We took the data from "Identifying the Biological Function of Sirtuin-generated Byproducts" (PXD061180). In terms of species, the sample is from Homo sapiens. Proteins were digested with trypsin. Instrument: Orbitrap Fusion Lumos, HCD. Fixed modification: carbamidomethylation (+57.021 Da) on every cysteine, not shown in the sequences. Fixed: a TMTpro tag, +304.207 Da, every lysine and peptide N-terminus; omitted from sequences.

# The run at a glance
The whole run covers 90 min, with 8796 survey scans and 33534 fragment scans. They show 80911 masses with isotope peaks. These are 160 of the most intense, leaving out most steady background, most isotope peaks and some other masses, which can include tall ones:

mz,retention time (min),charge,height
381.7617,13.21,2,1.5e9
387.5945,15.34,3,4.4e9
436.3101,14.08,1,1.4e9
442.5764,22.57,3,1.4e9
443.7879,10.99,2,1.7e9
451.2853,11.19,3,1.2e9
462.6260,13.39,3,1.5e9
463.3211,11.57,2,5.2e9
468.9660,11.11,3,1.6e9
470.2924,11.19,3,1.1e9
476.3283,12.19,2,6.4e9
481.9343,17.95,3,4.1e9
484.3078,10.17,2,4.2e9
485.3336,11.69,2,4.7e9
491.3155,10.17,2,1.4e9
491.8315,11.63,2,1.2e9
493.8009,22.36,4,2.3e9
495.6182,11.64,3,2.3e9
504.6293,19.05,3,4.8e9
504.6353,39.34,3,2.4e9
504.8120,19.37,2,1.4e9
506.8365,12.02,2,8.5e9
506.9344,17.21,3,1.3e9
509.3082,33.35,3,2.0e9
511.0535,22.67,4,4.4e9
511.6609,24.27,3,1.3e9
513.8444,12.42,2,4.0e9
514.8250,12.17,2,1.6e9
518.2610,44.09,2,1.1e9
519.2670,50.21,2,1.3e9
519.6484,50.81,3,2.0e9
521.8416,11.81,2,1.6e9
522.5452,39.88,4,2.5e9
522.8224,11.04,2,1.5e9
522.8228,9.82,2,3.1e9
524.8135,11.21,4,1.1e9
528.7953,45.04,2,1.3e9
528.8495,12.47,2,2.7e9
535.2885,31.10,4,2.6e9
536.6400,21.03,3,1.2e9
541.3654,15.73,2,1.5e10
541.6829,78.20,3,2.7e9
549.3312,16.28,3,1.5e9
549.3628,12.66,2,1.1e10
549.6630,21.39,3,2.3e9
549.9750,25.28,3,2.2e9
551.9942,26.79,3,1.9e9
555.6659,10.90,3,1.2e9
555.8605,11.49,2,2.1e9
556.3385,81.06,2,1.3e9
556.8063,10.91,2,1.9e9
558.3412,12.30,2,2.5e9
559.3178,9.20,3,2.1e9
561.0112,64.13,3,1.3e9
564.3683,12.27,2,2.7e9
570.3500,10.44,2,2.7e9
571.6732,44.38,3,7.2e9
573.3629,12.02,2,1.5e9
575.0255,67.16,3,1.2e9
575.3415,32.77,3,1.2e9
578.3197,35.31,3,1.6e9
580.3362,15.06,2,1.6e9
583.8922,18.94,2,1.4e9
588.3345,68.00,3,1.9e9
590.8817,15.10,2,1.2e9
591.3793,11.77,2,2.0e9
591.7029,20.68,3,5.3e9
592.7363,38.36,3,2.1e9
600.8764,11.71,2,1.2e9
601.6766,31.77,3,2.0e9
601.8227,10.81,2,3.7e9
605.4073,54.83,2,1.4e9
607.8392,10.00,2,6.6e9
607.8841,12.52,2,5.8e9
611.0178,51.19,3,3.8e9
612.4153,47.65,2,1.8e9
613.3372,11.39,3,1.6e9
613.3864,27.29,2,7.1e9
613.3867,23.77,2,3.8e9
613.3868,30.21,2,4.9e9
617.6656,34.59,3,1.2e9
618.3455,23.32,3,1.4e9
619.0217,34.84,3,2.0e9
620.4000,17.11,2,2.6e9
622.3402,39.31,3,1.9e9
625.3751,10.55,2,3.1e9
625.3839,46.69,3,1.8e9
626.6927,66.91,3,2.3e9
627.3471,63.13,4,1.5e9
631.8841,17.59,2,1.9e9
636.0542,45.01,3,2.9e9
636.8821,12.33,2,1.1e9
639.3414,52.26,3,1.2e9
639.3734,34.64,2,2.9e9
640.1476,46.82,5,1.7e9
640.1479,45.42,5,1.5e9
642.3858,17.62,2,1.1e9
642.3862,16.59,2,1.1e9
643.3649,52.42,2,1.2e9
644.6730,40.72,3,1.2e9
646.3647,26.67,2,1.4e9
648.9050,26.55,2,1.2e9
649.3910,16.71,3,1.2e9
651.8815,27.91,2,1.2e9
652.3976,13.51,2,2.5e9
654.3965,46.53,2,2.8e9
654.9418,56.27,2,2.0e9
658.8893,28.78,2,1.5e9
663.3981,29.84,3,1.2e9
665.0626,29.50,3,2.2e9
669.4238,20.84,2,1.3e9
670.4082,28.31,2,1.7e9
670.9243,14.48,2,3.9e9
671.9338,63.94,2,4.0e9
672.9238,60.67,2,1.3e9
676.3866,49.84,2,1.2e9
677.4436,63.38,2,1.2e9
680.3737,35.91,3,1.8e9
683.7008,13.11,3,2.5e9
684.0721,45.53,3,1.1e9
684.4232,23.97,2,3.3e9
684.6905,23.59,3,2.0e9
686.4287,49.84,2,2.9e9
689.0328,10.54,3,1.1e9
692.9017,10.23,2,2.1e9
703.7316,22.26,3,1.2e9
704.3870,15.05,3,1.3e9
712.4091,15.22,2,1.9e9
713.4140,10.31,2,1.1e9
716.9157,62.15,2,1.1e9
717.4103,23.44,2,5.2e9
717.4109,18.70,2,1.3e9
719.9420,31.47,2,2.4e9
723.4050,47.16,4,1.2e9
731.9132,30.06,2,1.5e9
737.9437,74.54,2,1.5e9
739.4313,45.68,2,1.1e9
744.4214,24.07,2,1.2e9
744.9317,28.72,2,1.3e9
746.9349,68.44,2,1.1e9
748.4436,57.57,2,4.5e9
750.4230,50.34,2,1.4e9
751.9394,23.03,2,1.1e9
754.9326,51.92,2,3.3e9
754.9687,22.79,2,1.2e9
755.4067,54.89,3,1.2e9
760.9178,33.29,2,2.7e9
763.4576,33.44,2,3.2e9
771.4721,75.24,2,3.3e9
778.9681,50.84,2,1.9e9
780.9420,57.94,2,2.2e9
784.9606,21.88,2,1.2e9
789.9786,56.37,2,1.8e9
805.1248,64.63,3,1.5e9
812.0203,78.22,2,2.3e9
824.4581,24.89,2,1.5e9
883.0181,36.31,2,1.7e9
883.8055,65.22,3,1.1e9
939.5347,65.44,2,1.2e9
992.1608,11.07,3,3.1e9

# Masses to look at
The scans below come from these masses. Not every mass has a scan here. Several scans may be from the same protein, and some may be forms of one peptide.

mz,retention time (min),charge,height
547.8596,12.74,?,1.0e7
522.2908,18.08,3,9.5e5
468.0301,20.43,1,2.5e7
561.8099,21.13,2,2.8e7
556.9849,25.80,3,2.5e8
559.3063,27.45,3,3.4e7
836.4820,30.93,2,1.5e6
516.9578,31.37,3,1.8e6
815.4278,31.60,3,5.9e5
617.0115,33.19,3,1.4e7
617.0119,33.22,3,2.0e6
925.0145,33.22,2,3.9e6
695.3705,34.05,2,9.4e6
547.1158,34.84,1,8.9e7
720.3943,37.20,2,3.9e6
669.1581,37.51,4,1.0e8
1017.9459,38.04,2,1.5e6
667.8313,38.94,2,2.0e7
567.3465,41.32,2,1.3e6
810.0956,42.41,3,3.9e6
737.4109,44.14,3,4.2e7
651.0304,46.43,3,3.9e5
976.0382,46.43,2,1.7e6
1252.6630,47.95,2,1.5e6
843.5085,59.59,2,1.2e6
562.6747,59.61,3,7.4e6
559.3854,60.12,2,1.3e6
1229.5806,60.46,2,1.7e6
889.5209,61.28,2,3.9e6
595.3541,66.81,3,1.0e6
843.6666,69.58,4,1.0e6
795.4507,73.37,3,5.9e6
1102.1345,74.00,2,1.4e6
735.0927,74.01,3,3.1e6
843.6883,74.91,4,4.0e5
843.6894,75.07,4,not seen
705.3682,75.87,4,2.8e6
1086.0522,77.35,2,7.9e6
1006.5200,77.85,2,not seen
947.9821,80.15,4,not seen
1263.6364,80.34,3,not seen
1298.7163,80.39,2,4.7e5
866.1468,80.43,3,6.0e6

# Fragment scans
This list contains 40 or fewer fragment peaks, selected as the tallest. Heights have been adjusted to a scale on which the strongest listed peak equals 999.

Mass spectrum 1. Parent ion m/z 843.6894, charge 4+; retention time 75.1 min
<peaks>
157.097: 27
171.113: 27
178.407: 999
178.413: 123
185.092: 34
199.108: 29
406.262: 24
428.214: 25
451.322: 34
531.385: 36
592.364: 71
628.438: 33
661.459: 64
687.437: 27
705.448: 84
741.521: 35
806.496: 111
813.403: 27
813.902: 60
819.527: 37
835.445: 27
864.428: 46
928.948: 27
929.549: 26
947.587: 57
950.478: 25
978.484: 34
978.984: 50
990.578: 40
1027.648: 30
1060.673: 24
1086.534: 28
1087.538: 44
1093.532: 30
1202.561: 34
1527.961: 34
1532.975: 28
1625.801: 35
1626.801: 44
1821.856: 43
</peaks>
Assignment: TVSLTPSPTTQVETPDLVDHDNTSPLFR - probable, 90%
Peak identities: y9 1086.534; y14 1625.801; y14 2+ 813.403; b1 406.262; b3 592.364; b4 705.448; b5 806.496; b7 990.578; b4-H2O 687.437; y14 iso1 1626.801

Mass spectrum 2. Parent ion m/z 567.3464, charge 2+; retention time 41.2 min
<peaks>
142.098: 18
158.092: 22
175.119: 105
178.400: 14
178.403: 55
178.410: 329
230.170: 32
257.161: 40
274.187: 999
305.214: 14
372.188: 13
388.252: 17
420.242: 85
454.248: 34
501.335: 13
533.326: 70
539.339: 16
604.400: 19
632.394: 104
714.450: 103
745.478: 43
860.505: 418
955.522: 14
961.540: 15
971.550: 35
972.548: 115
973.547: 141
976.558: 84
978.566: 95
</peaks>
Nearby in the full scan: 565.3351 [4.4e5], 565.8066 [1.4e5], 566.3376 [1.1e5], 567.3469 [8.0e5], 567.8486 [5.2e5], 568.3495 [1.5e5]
Assignment: DLVLDVR - confident, 99%
Peak identities: y1 175.119; y2 274.187; y6 714.450; b1 420.242; b2 533.326; b3 632.394; b4 745.478; b5 860.505; y1-NH3 158.092; y2-NH3 257.161; y3-NH3 372.188; a3 604.400; cleaved tag 305.214

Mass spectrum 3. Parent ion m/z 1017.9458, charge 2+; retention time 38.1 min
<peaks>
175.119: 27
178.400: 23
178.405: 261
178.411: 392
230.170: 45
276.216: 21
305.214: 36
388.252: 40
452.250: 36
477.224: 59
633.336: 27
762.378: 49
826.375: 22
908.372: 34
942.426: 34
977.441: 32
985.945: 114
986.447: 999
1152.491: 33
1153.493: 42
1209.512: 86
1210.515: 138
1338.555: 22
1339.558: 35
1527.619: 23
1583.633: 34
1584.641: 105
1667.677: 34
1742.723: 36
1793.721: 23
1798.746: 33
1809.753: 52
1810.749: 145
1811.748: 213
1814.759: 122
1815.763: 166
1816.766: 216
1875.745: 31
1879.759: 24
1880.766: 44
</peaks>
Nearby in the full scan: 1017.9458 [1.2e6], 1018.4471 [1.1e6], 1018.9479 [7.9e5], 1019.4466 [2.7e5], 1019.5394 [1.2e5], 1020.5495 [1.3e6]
Assignment: M(ox)GGMEGPFGGGMENMGR - probable, 90%
Peak identities: y1 175.119; y4 477.224; y9 908.372; y11 1152.491; y12 1209.512; y13 1338.555; y16 1583.633; b1 452.250; b5 826.375; b4-CH4SO 633.336; b5-CH4SO 762.378; precursor-CH4SO 2+ 985.945; cleaved tag 305.214; y11 iso1 1153.493; y13 iso1 1339.558

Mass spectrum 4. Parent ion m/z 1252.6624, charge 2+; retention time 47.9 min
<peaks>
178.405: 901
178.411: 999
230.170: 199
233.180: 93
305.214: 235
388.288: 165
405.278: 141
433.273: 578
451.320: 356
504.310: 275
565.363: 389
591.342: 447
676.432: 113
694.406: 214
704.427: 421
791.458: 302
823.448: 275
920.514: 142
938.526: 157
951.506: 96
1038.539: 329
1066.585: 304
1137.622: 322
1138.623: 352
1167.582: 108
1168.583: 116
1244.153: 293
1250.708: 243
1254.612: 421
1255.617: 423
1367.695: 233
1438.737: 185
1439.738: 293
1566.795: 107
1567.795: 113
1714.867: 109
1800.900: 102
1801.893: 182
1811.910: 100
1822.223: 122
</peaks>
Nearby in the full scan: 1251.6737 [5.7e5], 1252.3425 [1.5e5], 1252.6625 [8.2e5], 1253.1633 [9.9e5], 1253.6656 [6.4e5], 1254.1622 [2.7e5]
Assignment: QASLSFQALSESQEENK - confident, 99%
Peak identities: y1 451.320; y2 565.363; y3 694.406; y4 823.448; y5 951.506; y6 1038.539; y7 1167.582; y8 1254.612; y9 1367.695; y10 1438.737; y11 1566.795; y13 1800.900; b1 433.273; b2 504.310; b3 591.342; b4 704.427; b5 791.458; b6 938.526; b7 1066.585; b8 1137.622; b9 1250.708; b6-H2O 920.514; a1 405.278; a4 676.432; precursor-NH3 2+ 1244.153; cleaved tag 305.214; b8 iso1 1138.623; y7 iso1 1168.583; y8 iso1 1255.617; y10 iso1 1439.738; y11 iso1 1567.795; y13 iso1 1801.893

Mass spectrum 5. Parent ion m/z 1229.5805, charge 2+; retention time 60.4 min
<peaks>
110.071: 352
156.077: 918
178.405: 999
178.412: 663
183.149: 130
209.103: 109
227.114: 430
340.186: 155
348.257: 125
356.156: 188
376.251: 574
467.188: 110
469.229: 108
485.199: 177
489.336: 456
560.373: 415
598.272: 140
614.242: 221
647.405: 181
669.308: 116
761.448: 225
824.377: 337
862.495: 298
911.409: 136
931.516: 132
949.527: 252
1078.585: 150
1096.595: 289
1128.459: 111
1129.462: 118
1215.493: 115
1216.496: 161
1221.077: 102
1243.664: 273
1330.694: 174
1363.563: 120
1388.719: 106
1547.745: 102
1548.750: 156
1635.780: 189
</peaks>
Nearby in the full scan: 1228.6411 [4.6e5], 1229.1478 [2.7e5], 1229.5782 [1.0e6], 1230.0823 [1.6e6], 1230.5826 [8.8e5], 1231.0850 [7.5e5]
Assignment: ALASNTSFFSGCSPIEEEAH - confident, 99%
Peak identities: y1 156.077; y2 227.114; y3 356.156; y4 485.199; y5 614.242; y7 824.377; y8 911.409; y10 1128.459; y11 1215.493; b1 376.251; b2 489.336; b3 560.373; b4 647.405; b5 761.448; b6 862.495; b7 949.527; b8 1096.595; b9 1243.664; b10 1330.694; b12 1547.745; y2-H2O 209.103; y4-H2O 467.188; b7-H2O 931.516; b8-H2O 1078.585; a1 348.257; internal-PIE 340.186; internal-PIEE 469.229; internal-PIEEE 598.272; internal-PIEEEA 669.308; imm. H 110.071; y10 iso1 1129.462; y11 iso1 1216.496; b12 iso1 1548.750

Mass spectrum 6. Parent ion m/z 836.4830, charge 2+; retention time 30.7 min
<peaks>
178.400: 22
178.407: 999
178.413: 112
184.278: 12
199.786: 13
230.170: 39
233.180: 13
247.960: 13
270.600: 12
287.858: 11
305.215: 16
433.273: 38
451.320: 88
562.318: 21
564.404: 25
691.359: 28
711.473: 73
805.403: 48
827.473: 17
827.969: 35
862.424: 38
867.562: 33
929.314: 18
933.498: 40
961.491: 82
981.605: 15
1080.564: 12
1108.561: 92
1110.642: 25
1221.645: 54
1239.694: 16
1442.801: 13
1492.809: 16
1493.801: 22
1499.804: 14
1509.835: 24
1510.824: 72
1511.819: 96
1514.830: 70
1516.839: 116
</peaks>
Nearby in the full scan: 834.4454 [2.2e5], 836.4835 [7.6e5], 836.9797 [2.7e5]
Assignment: QEENGVFIK - confident, 99%
Peak identities: y1 451.320; y2 564.404; y3 711.473; y5 867.562; y6 981.605; y7 1110.642; y8 1239.694; b1 433.273; b2 562.318; b3 691.359; b4 805.403; b5 862.424; b6 961.491; b7 1108.561; b8 1221.645; a6 933.498; a7 1080.564; precursor-H2O 2+ 827.473; precursor-NH3 2+ 827.969; cleaved tag 305.215

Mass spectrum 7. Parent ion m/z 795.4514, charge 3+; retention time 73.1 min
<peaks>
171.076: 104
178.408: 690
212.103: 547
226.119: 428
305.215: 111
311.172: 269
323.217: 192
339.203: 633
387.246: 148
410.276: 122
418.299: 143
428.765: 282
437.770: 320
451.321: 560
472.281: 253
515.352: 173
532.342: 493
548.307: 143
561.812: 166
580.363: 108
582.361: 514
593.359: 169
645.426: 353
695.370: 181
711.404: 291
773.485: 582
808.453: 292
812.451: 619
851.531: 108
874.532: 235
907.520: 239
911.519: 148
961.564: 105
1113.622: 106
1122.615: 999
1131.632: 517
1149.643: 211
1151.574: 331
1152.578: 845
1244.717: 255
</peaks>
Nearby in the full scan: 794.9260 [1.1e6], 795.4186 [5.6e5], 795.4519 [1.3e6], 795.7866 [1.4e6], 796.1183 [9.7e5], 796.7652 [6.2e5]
Assignment: LNLQTSTSIPNVTEMK - confident, 99%
Peak identities: y1 451.321; y2 582.361; y3 711.404; y4 812.451; y5 911.519; y7 1122.615; y7 2+ 561.812; b1 418.299; b2 532.342; b3 645.426; b4 773.485; b5 874.532; b6 961.564; b8 1149.643; b8-H2O 1131.632; b9-H2O 1244.717; internal-PN 212.103; internal-PNV 311.172; cleaved tag 305.215

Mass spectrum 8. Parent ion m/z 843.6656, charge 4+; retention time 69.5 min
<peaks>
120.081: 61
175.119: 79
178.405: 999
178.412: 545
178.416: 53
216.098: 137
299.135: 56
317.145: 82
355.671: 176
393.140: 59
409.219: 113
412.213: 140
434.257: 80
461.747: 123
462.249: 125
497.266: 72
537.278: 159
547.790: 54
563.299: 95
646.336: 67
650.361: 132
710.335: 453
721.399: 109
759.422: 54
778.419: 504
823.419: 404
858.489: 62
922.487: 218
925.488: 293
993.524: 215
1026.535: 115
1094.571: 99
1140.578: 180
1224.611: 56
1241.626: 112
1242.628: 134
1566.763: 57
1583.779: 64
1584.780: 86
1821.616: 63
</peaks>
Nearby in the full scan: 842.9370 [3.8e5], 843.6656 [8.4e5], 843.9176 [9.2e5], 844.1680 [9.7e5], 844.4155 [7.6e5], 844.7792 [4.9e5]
Assignment: EEM(ox)IVATSQTSQYGGDLTNTFGAIQYAR - confident, 99%
Peak identities: y1 175.119; y3 409.219; y4 537.278; y5 650.361; y6 721.399; y7 778.419; y8 925.488; y9 1026.535; y10 1140.578; y11 1241.626; y15 1583.779; b1 434.257; b2 563.299; b3 710.335; b4 823.419; b5 922.487; b6 993.524; b7 1094.571; y11-NH3 1224.611; y15-NH3 1566.763; b3-CH4SO 646.336; b4-CH4SO 759.422; b5-CH4SO 858.489; internal-SQ 216.098; internal-TSQ-H2O 299.135; internal-TSQ 317.145; internal-YGGD 393.140; imm. F 120.081; y11 iso1 1242.628; y15 iso1 1584.780

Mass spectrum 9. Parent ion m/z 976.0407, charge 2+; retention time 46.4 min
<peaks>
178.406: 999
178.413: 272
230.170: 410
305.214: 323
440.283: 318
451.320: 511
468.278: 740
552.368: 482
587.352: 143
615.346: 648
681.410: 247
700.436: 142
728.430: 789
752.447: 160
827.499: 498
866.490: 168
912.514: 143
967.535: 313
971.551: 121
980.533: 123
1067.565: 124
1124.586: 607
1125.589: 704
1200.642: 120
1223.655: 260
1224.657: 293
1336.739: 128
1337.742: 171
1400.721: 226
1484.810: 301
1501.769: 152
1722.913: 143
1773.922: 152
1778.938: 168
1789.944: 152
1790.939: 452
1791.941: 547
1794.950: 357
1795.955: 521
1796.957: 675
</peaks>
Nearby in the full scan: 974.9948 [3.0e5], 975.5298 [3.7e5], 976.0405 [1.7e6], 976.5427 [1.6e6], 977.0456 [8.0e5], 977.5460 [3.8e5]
Assignment: YFLVGSNNAETK - confident, 99%
Peak identities: y1 451.320; y2 552.368; y3 681.410; y4 752.447; y5 866.490; y6 980.533; y7 1067.565; y8 1124.586; y9 1223.655; y10 1336.739; b1 468.278; b2 615.346; b3 728.430; b4 827.499; b6 971.551; a1 440.283; a2 587.352; a3 700.436; precursor-NH3 2+ 967.535; cleaved tag 305.214; y8 iso1 1125.589; y9 iso1 1224.657; y10 iso1 1337.742

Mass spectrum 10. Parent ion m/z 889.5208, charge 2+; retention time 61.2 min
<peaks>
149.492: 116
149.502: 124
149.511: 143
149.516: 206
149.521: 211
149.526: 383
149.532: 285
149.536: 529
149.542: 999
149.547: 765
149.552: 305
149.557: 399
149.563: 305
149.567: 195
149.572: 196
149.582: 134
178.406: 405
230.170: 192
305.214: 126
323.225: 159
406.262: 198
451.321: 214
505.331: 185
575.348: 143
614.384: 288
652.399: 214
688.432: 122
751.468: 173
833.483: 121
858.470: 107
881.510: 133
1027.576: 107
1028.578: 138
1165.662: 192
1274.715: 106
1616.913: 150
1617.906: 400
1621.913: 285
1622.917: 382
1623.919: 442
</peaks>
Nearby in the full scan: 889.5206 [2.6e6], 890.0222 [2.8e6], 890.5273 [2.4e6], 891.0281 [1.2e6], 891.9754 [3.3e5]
Assignment: TVFVANLDYK - probable, 85%
Peak identities: y1 451.321; y2 614.384; y6 1027.576; b1 406.262; b2 505.331; b3 652.399; b4 751.468; cleaved tag 305.214

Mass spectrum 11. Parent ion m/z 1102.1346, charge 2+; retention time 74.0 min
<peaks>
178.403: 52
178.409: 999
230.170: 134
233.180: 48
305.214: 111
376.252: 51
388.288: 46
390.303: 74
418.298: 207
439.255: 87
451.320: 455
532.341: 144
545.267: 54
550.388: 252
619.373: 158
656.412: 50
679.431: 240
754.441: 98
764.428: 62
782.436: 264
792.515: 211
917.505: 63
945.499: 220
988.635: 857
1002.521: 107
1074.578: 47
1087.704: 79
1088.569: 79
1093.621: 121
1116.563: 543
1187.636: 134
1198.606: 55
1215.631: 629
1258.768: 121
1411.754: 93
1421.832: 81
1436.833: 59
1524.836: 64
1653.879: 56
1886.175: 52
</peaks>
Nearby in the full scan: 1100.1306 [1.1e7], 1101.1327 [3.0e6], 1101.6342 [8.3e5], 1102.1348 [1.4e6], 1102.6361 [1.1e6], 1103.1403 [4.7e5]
Assignment: LNSYYGNVPVIEVK - confident, 99%
Peak identities: y1 451.320; y2 550.388; y3 679.431; y4 792.515; y6 988.635; y7 1087.704; y9 1258.768; y10 1421.832; b1 418.298; b2 532.341; b3 619.373; b4 782.436; b5 945.499; b6 1002.521; b7 1116.563; b8 1215.631; b10 1411.754; b11 1524.836; b12 1653.879; b4-H2O 764.428; b8-NH3 1198.606; a1 390.303; a4 754.441; a5 917.505; a7 1088.569; a8 1187.636; precursor-NH3 2+ 1093.621; internal-PVIE 439.255; cleaved tag 305.214

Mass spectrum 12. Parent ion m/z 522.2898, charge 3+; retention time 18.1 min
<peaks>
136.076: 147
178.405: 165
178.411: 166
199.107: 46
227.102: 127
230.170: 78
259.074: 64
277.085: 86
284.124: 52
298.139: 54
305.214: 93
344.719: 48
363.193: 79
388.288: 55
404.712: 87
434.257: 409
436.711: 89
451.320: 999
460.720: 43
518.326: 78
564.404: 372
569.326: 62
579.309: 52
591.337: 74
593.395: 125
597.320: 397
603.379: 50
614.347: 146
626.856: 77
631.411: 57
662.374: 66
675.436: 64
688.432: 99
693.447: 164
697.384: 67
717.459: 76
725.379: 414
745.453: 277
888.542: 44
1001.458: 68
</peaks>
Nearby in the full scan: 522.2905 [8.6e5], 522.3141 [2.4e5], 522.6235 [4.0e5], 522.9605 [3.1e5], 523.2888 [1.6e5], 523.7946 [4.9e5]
Assignment: EYQM(ox)ELK - confident, 99%
Peak identities: y1 451.320; y2 564.404; y3 693.447; b1 434.257; b2 597.320; b3 725.379; b5 1001.458; y3-H2O 675.436; b2-H2O 579.309; a2 569.326; a3 697.384; internal-M(ox)E-H2O 259.074; internal-M(ox)E 277.085; imm. Y 136.076; cleaved tag 305.214

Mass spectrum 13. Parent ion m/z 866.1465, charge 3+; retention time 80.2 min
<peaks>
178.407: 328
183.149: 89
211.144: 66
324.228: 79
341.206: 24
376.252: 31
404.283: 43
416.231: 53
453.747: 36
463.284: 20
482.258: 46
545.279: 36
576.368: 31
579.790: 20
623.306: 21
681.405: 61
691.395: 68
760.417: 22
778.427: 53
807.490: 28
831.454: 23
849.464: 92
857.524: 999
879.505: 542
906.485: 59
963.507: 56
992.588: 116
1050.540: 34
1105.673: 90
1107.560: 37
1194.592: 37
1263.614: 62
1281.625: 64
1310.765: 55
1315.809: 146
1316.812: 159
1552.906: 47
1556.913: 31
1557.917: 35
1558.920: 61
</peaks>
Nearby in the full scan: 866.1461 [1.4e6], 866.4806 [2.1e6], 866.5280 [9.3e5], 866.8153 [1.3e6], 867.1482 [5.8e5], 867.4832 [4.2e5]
Assignment: ASLDSAGGSGSSPILLPTPVVGGPR - confident, 99%
Peak identities: y7 681.405; y7 2+ 341.206; y9 879.505; y10 992.588; y11 1105.673; y13 1315.809; b1 376.252; b2 463.284; b3 576.368; b4 691.395; b5 778.427; b6 849.464; b7 906.485; b8 963.507; b9 1050.540; b10 1107.560; b11 1194.592; b12 1281.625; b5-H2O 760.417; b6-H2O 831.454; b12-H2O 1263.614; internal-PI-CO 183.149; internal-PI 211.144; internal-PIL 324.228; y13 iso1 1316.812

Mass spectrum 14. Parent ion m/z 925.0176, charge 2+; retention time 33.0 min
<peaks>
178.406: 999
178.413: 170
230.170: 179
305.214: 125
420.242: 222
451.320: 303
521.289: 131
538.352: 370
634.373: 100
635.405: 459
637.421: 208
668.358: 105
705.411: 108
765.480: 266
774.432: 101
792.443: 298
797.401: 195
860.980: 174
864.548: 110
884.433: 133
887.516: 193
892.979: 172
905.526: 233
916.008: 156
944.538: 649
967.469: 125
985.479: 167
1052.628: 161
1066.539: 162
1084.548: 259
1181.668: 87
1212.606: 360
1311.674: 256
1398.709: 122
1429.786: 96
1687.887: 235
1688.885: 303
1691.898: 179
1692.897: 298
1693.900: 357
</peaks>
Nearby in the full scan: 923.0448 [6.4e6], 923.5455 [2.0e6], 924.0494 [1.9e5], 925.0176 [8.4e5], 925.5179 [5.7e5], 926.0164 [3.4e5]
Assignment: DTFESTVQVSK - confident, 99%
Peak identities: y1 451.320; y2 538.352; y3 637.421; y4 765.480; y5 864.548; y7 1052.628; y8 1181.668; y10 1429.786; b1 420.242; b2 521.289; b3 668.358; b4 797.401; b5 884.433; b6 985.479; b7 1084.548; b8 1212.606; b9 1311.674; b10 1398.709; b6-H2O 967.469; b7-H2O 1066.539; precursor-H2O 2+ 916.008; cleaved tag 305.214

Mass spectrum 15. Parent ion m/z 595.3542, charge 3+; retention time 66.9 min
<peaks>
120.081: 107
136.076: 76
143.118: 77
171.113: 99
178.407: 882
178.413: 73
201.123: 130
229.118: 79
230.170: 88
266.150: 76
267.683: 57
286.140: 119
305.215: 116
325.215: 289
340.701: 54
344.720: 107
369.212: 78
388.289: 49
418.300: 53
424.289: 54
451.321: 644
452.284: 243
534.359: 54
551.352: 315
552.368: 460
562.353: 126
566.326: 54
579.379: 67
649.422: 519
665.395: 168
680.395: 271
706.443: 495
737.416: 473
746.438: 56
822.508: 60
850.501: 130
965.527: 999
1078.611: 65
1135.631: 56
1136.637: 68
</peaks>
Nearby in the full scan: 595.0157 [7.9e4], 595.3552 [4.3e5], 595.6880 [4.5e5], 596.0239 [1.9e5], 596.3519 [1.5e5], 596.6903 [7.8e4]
Assignment: FVQ(deam)GLDIGPTK - confident, 99%
Peak identities: y1 451.321; y2 552.368; y3 649.422; y3 2+ 325.215; y4 706.443; b1 452.284; b2 551.352; b3 680.395; b4 737.416; b5 850.501; b6 965.527; b7 1078.611; b8 1135.631; y2-H2O 534.359; y2-H2O 2+ 267.683; y4-H2O 2+ 344.720; a1 424.289; a5 822.508; internal-GL-CO 143.118; internal-GL 171.113; internal-VQ(deam)-CO 201.123; internal-VQ(deam) 229.118; internal-VQ(deam)G 286.140; internal-IGPT 369.212; imm. F 120.081; cleaved tag 305.215; b8 iso1 1136.637

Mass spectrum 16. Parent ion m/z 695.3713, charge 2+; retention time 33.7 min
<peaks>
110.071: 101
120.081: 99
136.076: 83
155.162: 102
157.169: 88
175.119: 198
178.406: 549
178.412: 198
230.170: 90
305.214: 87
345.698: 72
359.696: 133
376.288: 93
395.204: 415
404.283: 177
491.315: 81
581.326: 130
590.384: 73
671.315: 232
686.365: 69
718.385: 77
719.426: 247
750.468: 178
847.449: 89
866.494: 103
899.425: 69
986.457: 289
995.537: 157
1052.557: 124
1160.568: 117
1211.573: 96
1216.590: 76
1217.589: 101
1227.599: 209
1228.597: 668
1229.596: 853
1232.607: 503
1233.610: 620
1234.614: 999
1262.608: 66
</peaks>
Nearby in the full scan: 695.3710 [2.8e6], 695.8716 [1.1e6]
Assignment: VSVEFEGYR - confident, 99%
Peak identities: y1 175.119; y3 395.204; y5 671.315; y7 899.425; y8 986.457; b1 404.283; b2 491.315; b3 590.384; b4 719.426; b5 866.494; b6 995.537; b7 1052.557; a1 376.288; precursor-H2O 2+ 686.365; imm. F 120.081; imm. Y 136.076; cleaved tag 305.214

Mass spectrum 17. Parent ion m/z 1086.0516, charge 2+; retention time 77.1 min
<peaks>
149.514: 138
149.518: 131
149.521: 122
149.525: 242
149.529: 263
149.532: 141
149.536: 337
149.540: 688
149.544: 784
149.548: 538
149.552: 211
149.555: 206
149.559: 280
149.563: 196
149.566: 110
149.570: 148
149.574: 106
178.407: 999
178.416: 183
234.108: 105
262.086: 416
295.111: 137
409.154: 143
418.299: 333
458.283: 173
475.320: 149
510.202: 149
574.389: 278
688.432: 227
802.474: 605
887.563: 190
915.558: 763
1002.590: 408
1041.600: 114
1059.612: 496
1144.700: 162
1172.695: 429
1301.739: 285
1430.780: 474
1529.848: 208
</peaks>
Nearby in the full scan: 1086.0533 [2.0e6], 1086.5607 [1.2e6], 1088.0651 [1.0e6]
Assignment: LGVNNISGIEEVNM(ox)FTN - confident, 99%
Peak identities: y2 234.108; b1 418.299; b2 475.320; b3 574.389; b4 688.432; b5 802.474; b6 915.558; b7 1002.590; b8 1059.612; b9 1172.695; b10 1301.739; b11 1430.780; b12 1529.848; y4-H2O 510.202; b8-H2O 1041.600; a6 887.563; a9 1144.700; internal-NM(ox) 262.086; internal-M(ox)F 295.111; internal-NM(ox)F 409.154

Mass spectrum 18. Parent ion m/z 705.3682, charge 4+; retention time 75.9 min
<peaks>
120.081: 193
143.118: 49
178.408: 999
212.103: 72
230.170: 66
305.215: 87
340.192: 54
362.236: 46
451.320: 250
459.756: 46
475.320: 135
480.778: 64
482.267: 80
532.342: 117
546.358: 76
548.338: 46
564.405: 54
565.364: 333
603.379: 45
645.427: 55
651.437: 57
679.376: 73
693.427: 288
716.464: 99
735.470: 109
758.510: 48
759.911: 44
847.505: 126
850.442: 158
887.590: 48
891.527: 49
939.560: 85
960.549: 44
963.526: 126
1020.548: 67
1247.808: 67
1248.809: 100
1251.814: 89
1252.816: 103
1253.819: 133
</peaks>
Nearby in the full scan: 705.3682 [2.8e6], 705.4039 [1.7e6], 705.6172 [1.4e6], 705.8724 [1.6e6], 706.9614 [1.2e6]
Assignment: GIGM(ox)GNIGPAGMGM(ox)EGIGFGINK - possible, 50% or GIGM(ox)GNIGPAGM(ox)GMEGIGFGINK - possible, 50%
Positional isomers that this scan does not fully resolve.
Peak identities under the best match: y1 451.320; y2 565.364; y4 735.470; y6 939.560; b1 362.236; b2 475.320; b3 532.342; b4 679.376; b6 850.442; b7 963.526; b8 1020.548; y2-NH3 548.338; imm. F 120.081; cleaved tag 305.215

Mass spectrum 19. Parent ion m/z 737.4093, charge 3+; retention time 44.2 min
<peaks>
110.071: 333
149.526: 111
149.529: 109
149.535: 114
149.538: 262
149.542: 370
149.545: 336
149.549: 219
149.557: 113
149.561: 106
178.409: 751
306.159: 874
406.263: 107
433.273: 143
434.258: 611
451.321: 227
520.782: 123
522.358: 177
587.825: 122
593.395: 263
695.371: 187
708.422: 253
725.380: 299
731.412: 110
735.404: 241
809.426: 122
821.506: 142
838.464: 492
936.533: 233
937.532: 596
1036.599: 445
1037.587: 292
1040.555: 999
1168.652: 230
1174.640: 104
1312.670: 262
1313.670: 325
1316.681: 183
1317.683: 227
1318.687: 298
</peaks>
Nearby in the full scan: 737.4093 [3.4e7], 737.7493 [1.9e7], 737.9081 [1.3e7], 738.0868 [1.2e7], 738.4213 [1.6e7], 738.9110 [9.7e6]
Assignment: QYELVVHTDIDAAK - probable, 90%
Peak identities: y1 451.321; y2 522.358; y3 593.395; y4 708.422; y5 821.506; y6 936.533; y7 1037.587; y8 1174.640; y8 2+ 587.825; b1 433.273; b3 725.380; b4 838.464; b5 937.532; b6 1036.599; b9 2+ 695.371; b11 2+ 809.426; precursor-H2O 3+ 731.412; imm. H 110.071

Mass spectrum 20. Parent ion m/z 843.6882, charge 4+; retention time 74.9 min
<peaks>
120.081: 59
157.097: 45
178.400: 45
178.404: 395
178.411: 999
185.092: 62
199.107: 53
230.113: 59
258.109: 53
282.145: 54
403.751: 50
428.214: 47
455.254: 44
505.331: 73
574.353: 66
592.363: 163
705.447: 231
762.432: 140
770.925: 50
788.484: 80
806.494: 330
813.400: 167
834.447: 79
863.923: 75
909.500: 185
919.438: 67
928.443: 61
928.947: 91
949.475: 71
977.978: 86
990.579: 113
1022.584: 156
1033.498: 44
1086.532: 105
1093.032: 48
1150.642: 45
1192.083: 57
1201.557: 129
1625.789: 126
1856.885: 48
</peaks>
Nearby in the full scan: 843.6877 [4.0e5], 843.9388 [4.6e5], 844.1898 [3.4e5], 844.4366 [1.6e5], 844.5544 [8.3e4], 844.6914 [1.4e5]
The same precursor as scan 1 and at about the same time. Recurring here: that scan's b3, b4, b5, b7, y9, y14 and y14 2+.
Assignment: TVSLTPSPTTQVETPDLVDHDNTSPLFR - probable, 90%
Peak identities: y7 834.447; y8 949.475; y9 1086.532; y10 1201.557; y14 1625.789; y14 2+ 813.400; y15 2+ 863.923; y16 2+ 928.443; y17 2+ 977.978; b2 505.331; b3 592.363; b4 705.447; b5 806.494; b7 990.579; y16-H2O 2+ 919.438; y18-NH3 2+ 1033.498; b3-H2O 574.353; b5-H2O 788.484; internal-PS-CO 157.097; internal-PS 185.092; internal-TP 199.107; internal-TQ 230.113; internal-PSP 282.145; internal-PTTQ 428.214; imm. F 120.081; y16 2+ iso1 928.947

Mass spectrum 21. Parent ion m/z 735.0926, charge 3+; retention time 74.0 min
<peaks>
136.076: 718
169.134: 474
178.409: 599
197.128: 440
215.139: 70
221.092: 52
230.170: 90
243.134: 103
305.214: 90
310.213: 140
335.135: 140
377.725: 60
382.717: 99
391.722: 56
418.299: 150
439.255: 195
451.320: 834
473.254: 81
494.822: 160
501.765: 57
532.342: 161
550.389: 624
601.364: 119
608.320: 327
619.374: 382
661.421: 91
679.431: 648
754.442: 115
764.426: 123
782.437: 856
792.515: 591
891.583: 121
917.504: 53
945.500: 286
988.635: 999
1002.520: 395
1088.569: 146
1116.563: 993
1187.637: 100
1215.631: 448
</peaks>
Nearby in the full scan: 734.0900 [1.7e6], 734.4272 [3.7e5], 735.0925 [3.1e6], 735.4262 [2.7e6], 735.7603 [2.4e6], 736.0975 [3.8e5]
Same neutral mass as scan 11, at another charge and at about the same time. Shared peaks include scan 11's b6, b7, b8, y1, y2, y3, y4 and y6.
Assignment: LNSYYGNVPVIEVK - confident, 99%
Peak identities: y1 451.320; y2 550.389; y3 679.431; y4 792.515; y5 891.583; y6 988.635; y6 2+ 494.822; b1 418.299; b2 532.342; b3 619.374; b4 782.437; b5 945.500; b6 1002.520; b7 1116.563; b8 1215.631; y3-H2O 661.421; b3-H2O 601.364; b4-H2O 764.426; a4 754.442; a5 917.504; a7 1088.569; a8 1187.637; internal-VP-CO 169.134; internal-VP 197.128; internal-IE-CO 215.139; internal-YG 221.092; internal-IE 243.134; internal-PVI 310.213; internal-YGN 335.135; internal-PVIE 439.255; imm. Y 136.076; cleaved tag 305.214

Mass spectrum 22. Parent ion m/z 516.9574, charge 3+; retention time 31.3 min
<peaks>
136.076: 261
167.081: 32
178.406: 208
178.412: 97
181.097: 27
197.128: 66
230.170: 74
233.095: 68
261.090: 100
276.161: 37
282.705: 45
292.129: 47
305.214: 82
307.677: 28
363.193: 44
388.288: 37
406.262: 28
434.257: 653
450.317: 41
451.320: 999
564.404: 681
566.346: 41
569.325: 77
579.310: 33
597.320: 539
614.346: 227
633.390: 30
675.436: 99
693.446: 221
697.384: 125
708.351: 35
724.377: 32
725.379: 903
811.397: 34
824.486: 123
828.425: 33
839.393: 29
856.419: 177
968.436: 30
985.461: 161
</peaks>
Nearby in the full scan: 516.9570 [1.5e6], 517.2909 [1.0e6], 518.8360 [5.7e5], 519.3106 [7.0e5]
Compared with scan 12, the neutral mass is about 16.00 Da lighter. The peaks in common include that scan's b1, b2, b3, y1, y2 and y3. Shifted by that mass: that scan's b5 to 985.461.
Assignment: EYQMELK - confident, 99%
Peak identities: y1 451.320; y2 564.404; y2 2+ 282.705; y3 693.446; y4 824.486; b1 434.257; b2 597.320; b3 725.379; b4 856.419; b5 985.461; y3-H2O 675.436; b2-H2O 579.310; b3-NH3 708.351; b4-NH3 839.393; b5-NH3 968.436; a1 406.262; a2 569.325; a3 697.384; a4 828.425; internal-ME-CO 233.095; internal-ME 261.090; internal-YQ 292.129; imm. Y 136.076; cleaved tag 305.214

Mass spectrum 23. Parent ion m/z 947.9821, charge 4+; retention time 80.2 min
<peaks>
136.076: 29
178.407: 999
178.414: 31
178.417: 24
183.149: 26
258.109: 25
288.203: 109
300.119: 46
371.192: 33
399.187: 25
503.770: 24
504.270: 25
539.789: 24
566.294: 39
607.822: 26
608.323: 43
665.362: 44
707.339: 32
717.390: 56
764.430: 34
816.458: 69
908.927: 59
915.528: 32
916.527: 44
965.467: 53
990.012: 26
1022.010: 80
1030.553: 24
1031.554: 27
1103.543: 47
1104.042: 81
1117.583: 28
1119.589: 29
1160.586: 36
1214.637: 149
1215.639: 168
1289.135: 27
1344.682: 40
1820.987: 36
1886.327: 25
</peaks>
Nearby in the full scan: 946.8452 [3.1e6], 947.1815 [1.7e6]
Assignment: NM(ox)VVNQAQSCPEHIIYIQEPSDVVNSLDLR - probable, 90%
Peak identities: y2 288.203; y6 717.390; y7 816.458; y8 915.528; y9 1030.553; y10 1117.583; y11 1214.637; y11 2+ 607.822; b2 566.294; b3 665.362; b4 764.430; y20-NH3 2+ 1160.586; internal-PSD 300.119; internal-IQE 371.192; internal-PSDV 399.187; imm. Y 136.076; y9 iso1 1031.554; y11 iso1 1215.639

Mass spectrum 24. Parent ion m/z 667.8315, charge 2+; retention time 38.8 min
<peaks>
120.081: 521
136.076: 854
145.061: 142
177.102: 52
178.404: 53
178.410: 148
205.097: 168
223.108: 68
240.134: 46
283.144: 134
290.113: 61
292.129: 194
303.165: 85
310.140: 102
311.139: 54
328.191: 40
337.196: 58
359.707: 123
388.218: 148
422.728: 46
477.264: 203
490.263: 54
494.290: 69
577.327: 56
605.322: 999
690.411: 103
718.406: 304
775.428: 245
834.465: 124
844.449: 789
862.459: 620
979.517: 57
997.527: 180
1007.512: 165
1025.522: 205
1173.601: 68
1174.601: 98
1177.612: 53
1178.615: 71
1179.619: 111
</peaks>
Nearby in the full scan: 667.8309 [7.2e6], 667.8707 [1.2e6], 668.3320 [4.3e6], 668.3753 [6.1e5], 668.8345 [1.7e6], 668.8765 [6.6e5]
Assignment: GDQIGSYFGS - confident, 99%
Peak identities: y3 310.140; b2 477.264; b3 605.322; b4 718.406; b5 775.428; b6 862.459; b7 1025.522; y2-H2O 145.061; y3-H2O 292.129; b6-H2O 844.449; b7-H2O 1007.512; a3 577.327; a4 690.411; a6 834.465; a7 997.527; internal-FG-CO 177.102; internal-FG 205.097; internal-YF-CO 283.144; internal-YF 311.139; imm. F 120.081; imm. Y 136.076

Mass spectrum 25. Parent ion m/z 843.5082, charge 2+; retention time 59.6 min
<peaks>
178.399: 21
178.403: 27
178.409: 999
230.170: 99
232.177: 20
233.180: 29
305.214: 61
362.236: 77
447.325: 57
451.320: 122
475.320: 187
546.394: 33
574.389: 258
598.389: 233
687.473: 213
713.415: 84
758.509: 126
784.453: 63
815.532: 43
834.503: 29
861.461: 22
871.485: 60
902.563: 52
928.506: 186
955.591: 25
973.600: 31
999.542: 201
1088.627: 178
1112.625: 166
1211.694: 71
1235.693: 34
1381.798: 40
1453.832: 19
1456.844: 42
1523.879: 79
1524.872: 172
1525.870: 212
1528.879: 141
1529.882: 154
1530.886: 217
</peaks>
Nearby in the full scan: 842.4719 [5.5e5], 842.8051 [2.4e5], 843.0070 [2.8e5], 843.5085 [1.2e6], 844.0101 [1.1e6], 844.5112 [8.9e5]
Assignment: GLVLAGSADFK - confident, 99%
Peak identities: y1 451.320; y2 598.389; y3 713.415; y4 784.453; y5 871.485; y6 928.506; y7 999.542; y8 1112.625; y9 1211.694; b1 362.236; b2 475.320; b3 574.389; b4 687.473; b5 758.509; b6 815.532; b7 902.563; b8 973.600; b9 1088.627; b10 1235.693; b8-H2O 955.591; a2 447.325; a3 546.394; precursor-H2O 2+ 834.503; cleaved tag 305.214

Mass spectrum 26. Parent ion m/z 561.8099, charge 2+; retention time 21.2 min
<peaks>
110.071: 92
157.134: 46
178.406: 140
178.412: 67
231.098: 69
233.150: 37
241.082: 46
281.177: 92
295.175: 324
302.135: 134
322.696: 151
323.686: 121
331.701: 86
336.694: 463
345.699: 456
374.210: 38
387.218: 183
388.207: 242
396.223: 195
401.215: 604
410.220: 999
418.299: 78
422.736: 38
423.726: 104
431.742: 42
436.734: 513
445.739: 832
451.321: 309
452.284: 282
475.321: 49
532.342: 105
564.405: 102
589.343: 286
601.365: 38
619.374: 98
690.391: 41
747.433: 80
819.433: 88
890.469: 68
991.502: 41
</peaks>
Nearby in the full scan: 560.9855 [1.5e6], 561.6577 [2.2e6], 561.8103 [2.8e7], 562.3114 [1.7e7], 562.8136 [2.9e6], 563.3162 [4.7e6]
Assignment: FHTEALT - probable, 90%
Peak identities: y2 233.150; b1 452.284; b2 589.343; b3 690.391; b4 819.433; b4 2+ 410.220; b5 890.469; b5 2+ 445.739; b4-H2O 2+ 401.215; b5-H2O 2+ 436.734; internal-TE 231.098; internal-TEA 302.135; imm. H 110.071

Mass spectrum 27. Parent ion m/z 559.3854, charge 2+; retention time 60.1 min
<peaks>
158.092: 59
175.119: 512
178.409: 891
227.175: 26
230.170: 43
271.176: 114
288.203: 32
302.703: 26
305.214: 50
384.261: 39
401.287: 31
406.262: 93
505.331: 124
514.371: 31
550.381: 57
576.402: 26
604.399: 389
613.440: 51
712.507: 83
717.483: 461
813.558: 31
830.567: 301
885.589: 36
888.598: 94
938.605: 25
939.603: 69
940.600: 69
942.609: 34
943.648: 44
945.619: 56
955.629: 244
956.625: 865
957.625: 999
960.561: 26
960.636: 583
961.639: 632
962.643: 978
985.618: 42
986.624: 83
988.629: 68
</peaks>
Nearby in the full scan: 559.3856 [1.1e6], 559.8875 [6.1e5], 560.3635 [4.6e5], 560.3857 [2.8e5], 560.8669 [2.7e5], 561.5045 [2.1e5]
Assignment: TVVLLLR - confident, 99%
Peak identities: y1 175.119; y2 288.203; y3 401.287; y4 514.371; y5 613.440; y6 712.507; b1 406.262; b2 505.331; b3 604.399; b4 717.483; b5 830.567; b6 943.648; y1-NH3 158.092; y2-NH3 271.176; y3-NH3 384.261; a3 576.402; precursor-H2O 2+ 550.381; cleaved tag 305.214

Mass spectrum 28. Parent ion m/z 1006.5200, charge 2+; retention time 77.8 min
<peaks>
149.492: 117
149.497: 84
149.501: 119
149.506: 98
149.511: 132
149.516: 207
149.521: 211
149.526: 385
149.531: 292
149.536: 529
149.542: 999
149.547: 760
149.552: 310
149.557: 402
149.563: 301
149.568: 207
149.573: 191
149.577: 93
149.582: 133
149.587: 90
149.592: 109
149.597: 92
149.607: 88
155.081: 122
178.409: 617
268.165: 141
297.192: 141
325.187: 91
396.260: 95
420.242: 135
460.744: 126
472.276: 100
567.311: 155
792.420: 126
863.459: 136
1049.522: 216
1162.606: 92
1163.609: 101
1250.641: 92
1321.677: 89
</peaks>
Assignment: DFPGAAGEISAYGPGLVS - probable, 90%
Peak identities: y5 472.276; b1 420.242; b2 567.311; b5 792.420; b6 863.459; b8 1049.522; b9 1162.606; b9 iso1 1163.609

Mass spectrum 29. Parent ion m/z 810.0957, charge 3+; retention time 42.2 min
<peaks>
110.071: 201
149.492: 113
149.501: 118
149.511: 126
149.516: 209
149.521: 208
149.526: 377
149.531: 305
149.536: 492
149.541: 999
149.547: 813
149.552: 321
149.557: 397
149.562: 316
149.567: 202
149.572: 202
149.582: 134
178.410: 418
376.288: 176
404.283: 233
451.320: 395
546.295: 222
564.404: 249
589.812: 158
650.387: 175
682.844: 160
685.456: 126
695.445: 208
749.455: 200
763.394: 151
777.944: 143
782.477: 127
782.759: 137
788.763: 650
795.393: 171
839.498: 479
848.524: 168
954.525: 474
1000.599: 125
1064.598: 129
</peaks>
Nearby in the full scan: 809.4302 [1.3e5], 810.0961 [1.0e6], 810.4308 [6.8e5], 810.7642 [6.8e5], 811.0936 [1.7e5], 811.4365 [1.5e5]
Assignment: VM(ox)VVVTDGESHDGSMLK - confident, 99%
Peak identities: y1 451.320; y2 564.404; y3 695.445; y4 782.477; y5 839.498; y6 954.525; y7 2+ 546.295; y8 2+ 589.812; y10 2+ 682.844; b1 404.283; b3 650.387; b4 749.455; b5 848.524; b7 1064.598; b12 2+ 795.393; b4-CH4SO 685.456; b7-CH4SO 1000.599; a1 376.288; precursor-CH4SO 3+ 788.763; imm. H 110.071

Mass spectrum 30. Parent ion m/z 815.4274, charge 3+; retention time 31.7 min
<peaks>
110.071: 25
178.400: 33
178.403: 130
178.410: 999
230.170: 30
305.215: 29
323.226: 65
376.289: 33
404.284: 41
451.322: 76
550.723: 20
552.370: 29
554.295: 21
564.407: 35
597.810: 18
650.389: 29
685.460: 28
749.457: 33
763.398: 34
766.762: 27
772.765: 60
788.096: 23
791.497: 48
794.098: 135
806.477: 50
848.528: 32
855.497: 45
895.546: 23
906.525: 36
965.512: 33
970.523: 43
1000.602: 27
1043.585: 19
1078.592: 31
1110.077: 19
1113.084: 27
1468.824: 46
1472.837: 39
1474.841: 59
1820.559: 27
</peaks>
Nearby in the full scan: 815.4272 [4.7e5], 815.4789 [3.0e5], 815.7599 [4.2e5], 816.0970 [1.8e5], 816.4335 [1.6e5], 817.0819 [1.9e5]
Against scan 29, the neutral mass is about 16.00 Da heavier. The peaks in common include that scan's b1, b3, b4, b5, y1 and y2. Moved by the same mass, divided by the ion's charge: scan 29's y5 to 855.497, y6 to 970.523, y7 2+ to 554.295, y8 2+ to 597.810.
Assignment: VM(ox)VVVTDGESHDGSM(ox)LK - confident, 99%
Peak identities: y1 451.322; y2 564.407; y5 855.497; y6 970.523; y7 2+ 554.295; y8 2+ 597.810; b1 404.284; b3 650.389; b4 749.457; b5 848.528; y5-CH4SO 791.497; y6-CH4SO 906.525; y7-CH4SO 1043.585; b4-CH4SO 685.460; b7-CH4SO 1000.602; a1 376.289; precursor-CH4SO 3+ 794.098; imm. H 110.071; cleaved tag 305.215

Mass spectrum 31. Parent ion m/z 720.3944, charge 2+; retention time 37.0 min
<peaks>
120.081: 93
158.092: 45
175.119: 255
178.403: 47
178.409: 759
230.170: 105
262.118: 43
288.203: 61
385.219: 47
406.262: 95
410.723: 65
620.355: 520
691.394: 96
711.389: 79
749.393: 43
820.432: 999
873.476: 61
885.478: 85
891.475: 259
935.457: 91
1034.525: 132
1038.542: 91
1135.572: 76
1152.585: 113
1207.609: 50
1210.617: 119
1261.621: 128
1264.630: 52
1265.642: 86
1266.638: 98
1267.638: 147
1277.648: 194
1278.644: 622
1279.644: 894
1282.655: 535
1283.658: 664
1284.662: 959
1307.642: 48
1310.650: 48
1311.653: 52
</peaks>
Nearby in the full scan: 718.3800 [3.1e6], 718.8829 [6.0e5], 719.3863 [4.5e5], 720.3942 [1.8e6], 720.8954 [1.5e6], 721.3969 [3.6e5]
Assignment: TVDAEAFNLR - confident, 99%
Peak identities: y1 175.119; y2 288.203; y6 749.393; y7 2+ 410.723; y8 935.457; y9 1034.525; b1 406.262; b3 620.355; b4 691.394; b5 820.432; b6 891.475; b7 1038.542; b8 1152.585; y1-NH3 158.092; y3-NH3 385.219; precursor-H2O 2+ 711.389; imm. F 120.081

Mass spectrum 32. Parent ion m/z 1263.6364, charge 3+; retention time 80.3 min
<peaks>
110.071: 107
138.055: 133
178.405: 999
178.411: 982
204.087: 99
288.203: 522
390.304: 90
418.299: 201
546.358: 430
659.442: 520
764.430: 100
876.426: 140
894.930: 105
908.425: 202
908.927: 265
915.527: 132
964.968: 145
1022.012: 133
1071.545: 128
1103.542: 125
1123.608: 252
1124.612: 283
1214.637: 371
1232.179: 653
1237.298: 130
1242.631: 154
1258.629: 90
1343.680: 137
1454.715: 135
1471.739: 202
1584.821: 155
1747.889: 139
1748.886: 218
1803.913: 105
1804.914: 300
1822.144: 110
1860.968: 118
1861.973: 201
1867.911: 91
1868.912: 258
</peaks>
The same neutral mass as scan 23, in a different charge state and at about the same time. Recurring here: that scan's b4, y2, y8 and y11.
Assignment: NM(ox)VVNQAQSCPEHIIYIQEPSDVVNSLDLR - probable, 90%
Peak identities: y2 288.203; y8 915.527; y11 1214.637; y12 1343.680; y13 1471.739; y14 1584.821; y15 1747.889; y16 1860.968; b4 764.430; b13 2+ 908.425; b14 2+ 964.968; y13-NH3 1454.715; imm. H 110.071; b13 2+ iso1 908.927; y15 iso1 1748.886; y16 iso1 1861.973

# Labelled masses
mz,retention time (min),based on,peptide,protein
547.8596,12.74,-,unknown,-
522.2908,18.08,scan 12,EYQM(ox)ELK,RAD50
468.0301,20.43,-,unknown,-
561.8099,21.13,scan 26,FHTEALT,ETF1
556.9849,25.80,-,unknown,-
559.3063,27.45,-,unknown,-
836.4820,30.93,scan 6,QEENGVFIK,TRMT1L
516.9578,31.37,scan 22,EYQMELK,RAD50
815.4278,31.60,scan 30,VM(ox)VVVTDGESHDGSM(ox)LK,ITGA2
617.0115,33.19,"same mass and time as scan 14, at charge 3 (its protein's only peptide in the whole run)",DTFESTVQVSK,MTMR14 (rests on one peptide)
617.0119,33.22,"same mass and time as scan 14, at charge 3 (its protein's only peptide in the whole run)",DTFESTVQVSK,MTMR14 (rests on one peptide)
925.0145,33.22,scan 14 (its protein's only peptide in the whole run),DTFESTVQVSK,MTMR14 (rests on one peptide)
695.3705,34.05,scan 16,VSVEFEGYR,TRMT1L
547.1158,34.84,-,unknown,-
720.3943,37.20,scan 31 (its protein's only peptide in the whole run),TVDAEAFNLR,ANKFY1 (rests on one peptide)
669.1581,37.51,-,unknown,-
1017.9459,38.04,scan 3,M(ox)GGMEGPFGGGMENMGR,HNRNPM
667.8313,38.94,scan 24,GDQIGSYFGS,ITGA2
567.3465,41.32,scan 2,DLVLDVR,ITGA2
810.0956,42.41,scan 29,VM(ox)VVVTDGESHDGSMLK,ITGA2
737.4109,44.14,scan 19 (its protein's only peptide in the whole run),QYELVVHTDIDAAK,POR (rests on one peptide)
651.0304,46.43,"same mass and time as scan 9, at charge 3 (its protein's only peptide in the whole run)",YFLVGSNNAETK,FIG4 (rests on one peptide)
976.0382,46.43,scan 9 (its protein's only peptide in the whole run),YFLVGSNNAETK,FIG4 (rests on one peptide)
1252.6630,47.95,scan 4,QASLSFQALSESQEENK,ITGA2
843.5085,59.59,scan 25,GLVLAGSADFK,ETF1
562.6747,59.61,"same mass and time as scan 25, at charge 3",GLVLAGSADFK,ETF1
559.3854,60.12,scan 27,TVVLLLR,UST
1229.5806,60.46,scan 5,ALASNTSFFSGCSPIEEEAH,KIF4A (or a close relative)
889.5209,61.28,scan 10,TVFVANLDYK,HNRNPM
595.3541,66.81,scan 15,FVQ(deam)GLDIGPTK,ITGA2
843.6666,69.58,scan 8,EEM(ox)IVATSQTSQYGGDLTNTFGAIQYAR,ITGA2
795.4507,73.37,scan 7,LNLQTSTSIPNVTEMK,ITGA2
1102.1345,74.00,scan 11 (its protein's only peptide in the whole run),LNSYYGNVPVIEVK,DHX32 (rests on one peptide)
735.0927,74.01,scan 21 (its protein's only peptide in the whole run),LNSYYGNVPVIEVK,DHX32 (rests on one peptide)
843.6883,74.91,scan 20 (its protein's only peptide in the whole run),TVSLTPSPTTQVETPDLVDHDNTSPLFR,PTPN12 (rests on one peptide)
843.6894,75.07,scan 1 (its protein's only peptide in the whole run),TVSLTPSPTTQVETPDLVDHDNTSPLFR,PTPN12 (rests on one peptide)
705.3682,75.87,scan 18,GIGM(ox)GNIGPAGMGM(ox)EGIGFGINK (site uncertain),HNRNPM
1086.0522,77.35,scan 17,LGVNNISGIEEVNM(ox)FTN,BTF3
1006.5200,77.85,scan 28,DFPGAAGEISAYGPGLVS,EPB41L2
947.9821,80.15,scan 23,NM(ox)VVNQAQSCPEHIIYIQEPSDVVNSLDLR,ITGA2
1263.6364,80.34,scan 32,NM(ox)VVNQAQSCPEHIIYIQEPSDVVNSLDLR,ITGA2
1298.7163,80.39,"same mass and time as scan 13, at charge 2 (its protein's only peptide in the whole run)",ASLDSAGGSGSSPILLPTPVVGGPR,RTKN (rests on one peptide)
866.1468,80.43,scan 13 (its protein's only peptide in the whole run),ASLDSAGGSGSSPILLPTPVVGGPR,RTKN (rests on one peptide)

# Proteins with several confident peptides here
- Scans 2, 4, 7, 8, 15, 23, 24, 29, 30 and 32: 8 peptides of Integrin alpha-2 (ITGA2, P17301). These scans cover residues 95-110, 198-208, 233-260, 277-293, 484-493, 728-757, 798-804 and 905-921 of its 1181 residues.
- Scans 3, 10 and 18: 3 peptides of Heterogeneous nuclear ribonucleoprotein M (HNRNPM, P52272). These scans cover residues 205-214 and 323-362 of its 730 residues.
- Scans 6 and 16: 2 peptides of tRNA (guanine(27)-N(2))-dimethyltransferase (TRMT1L, Q7Z2T5). These scans cover residues 148-156 and 586-594 of its 733 residues.
- Scans 25 and 26: 2 peptides of Eukaryotic peptide chain release factor subunit 1 (ETF1, P62495). These scans cover residues 131-137 and 223-233 of its 437 residues.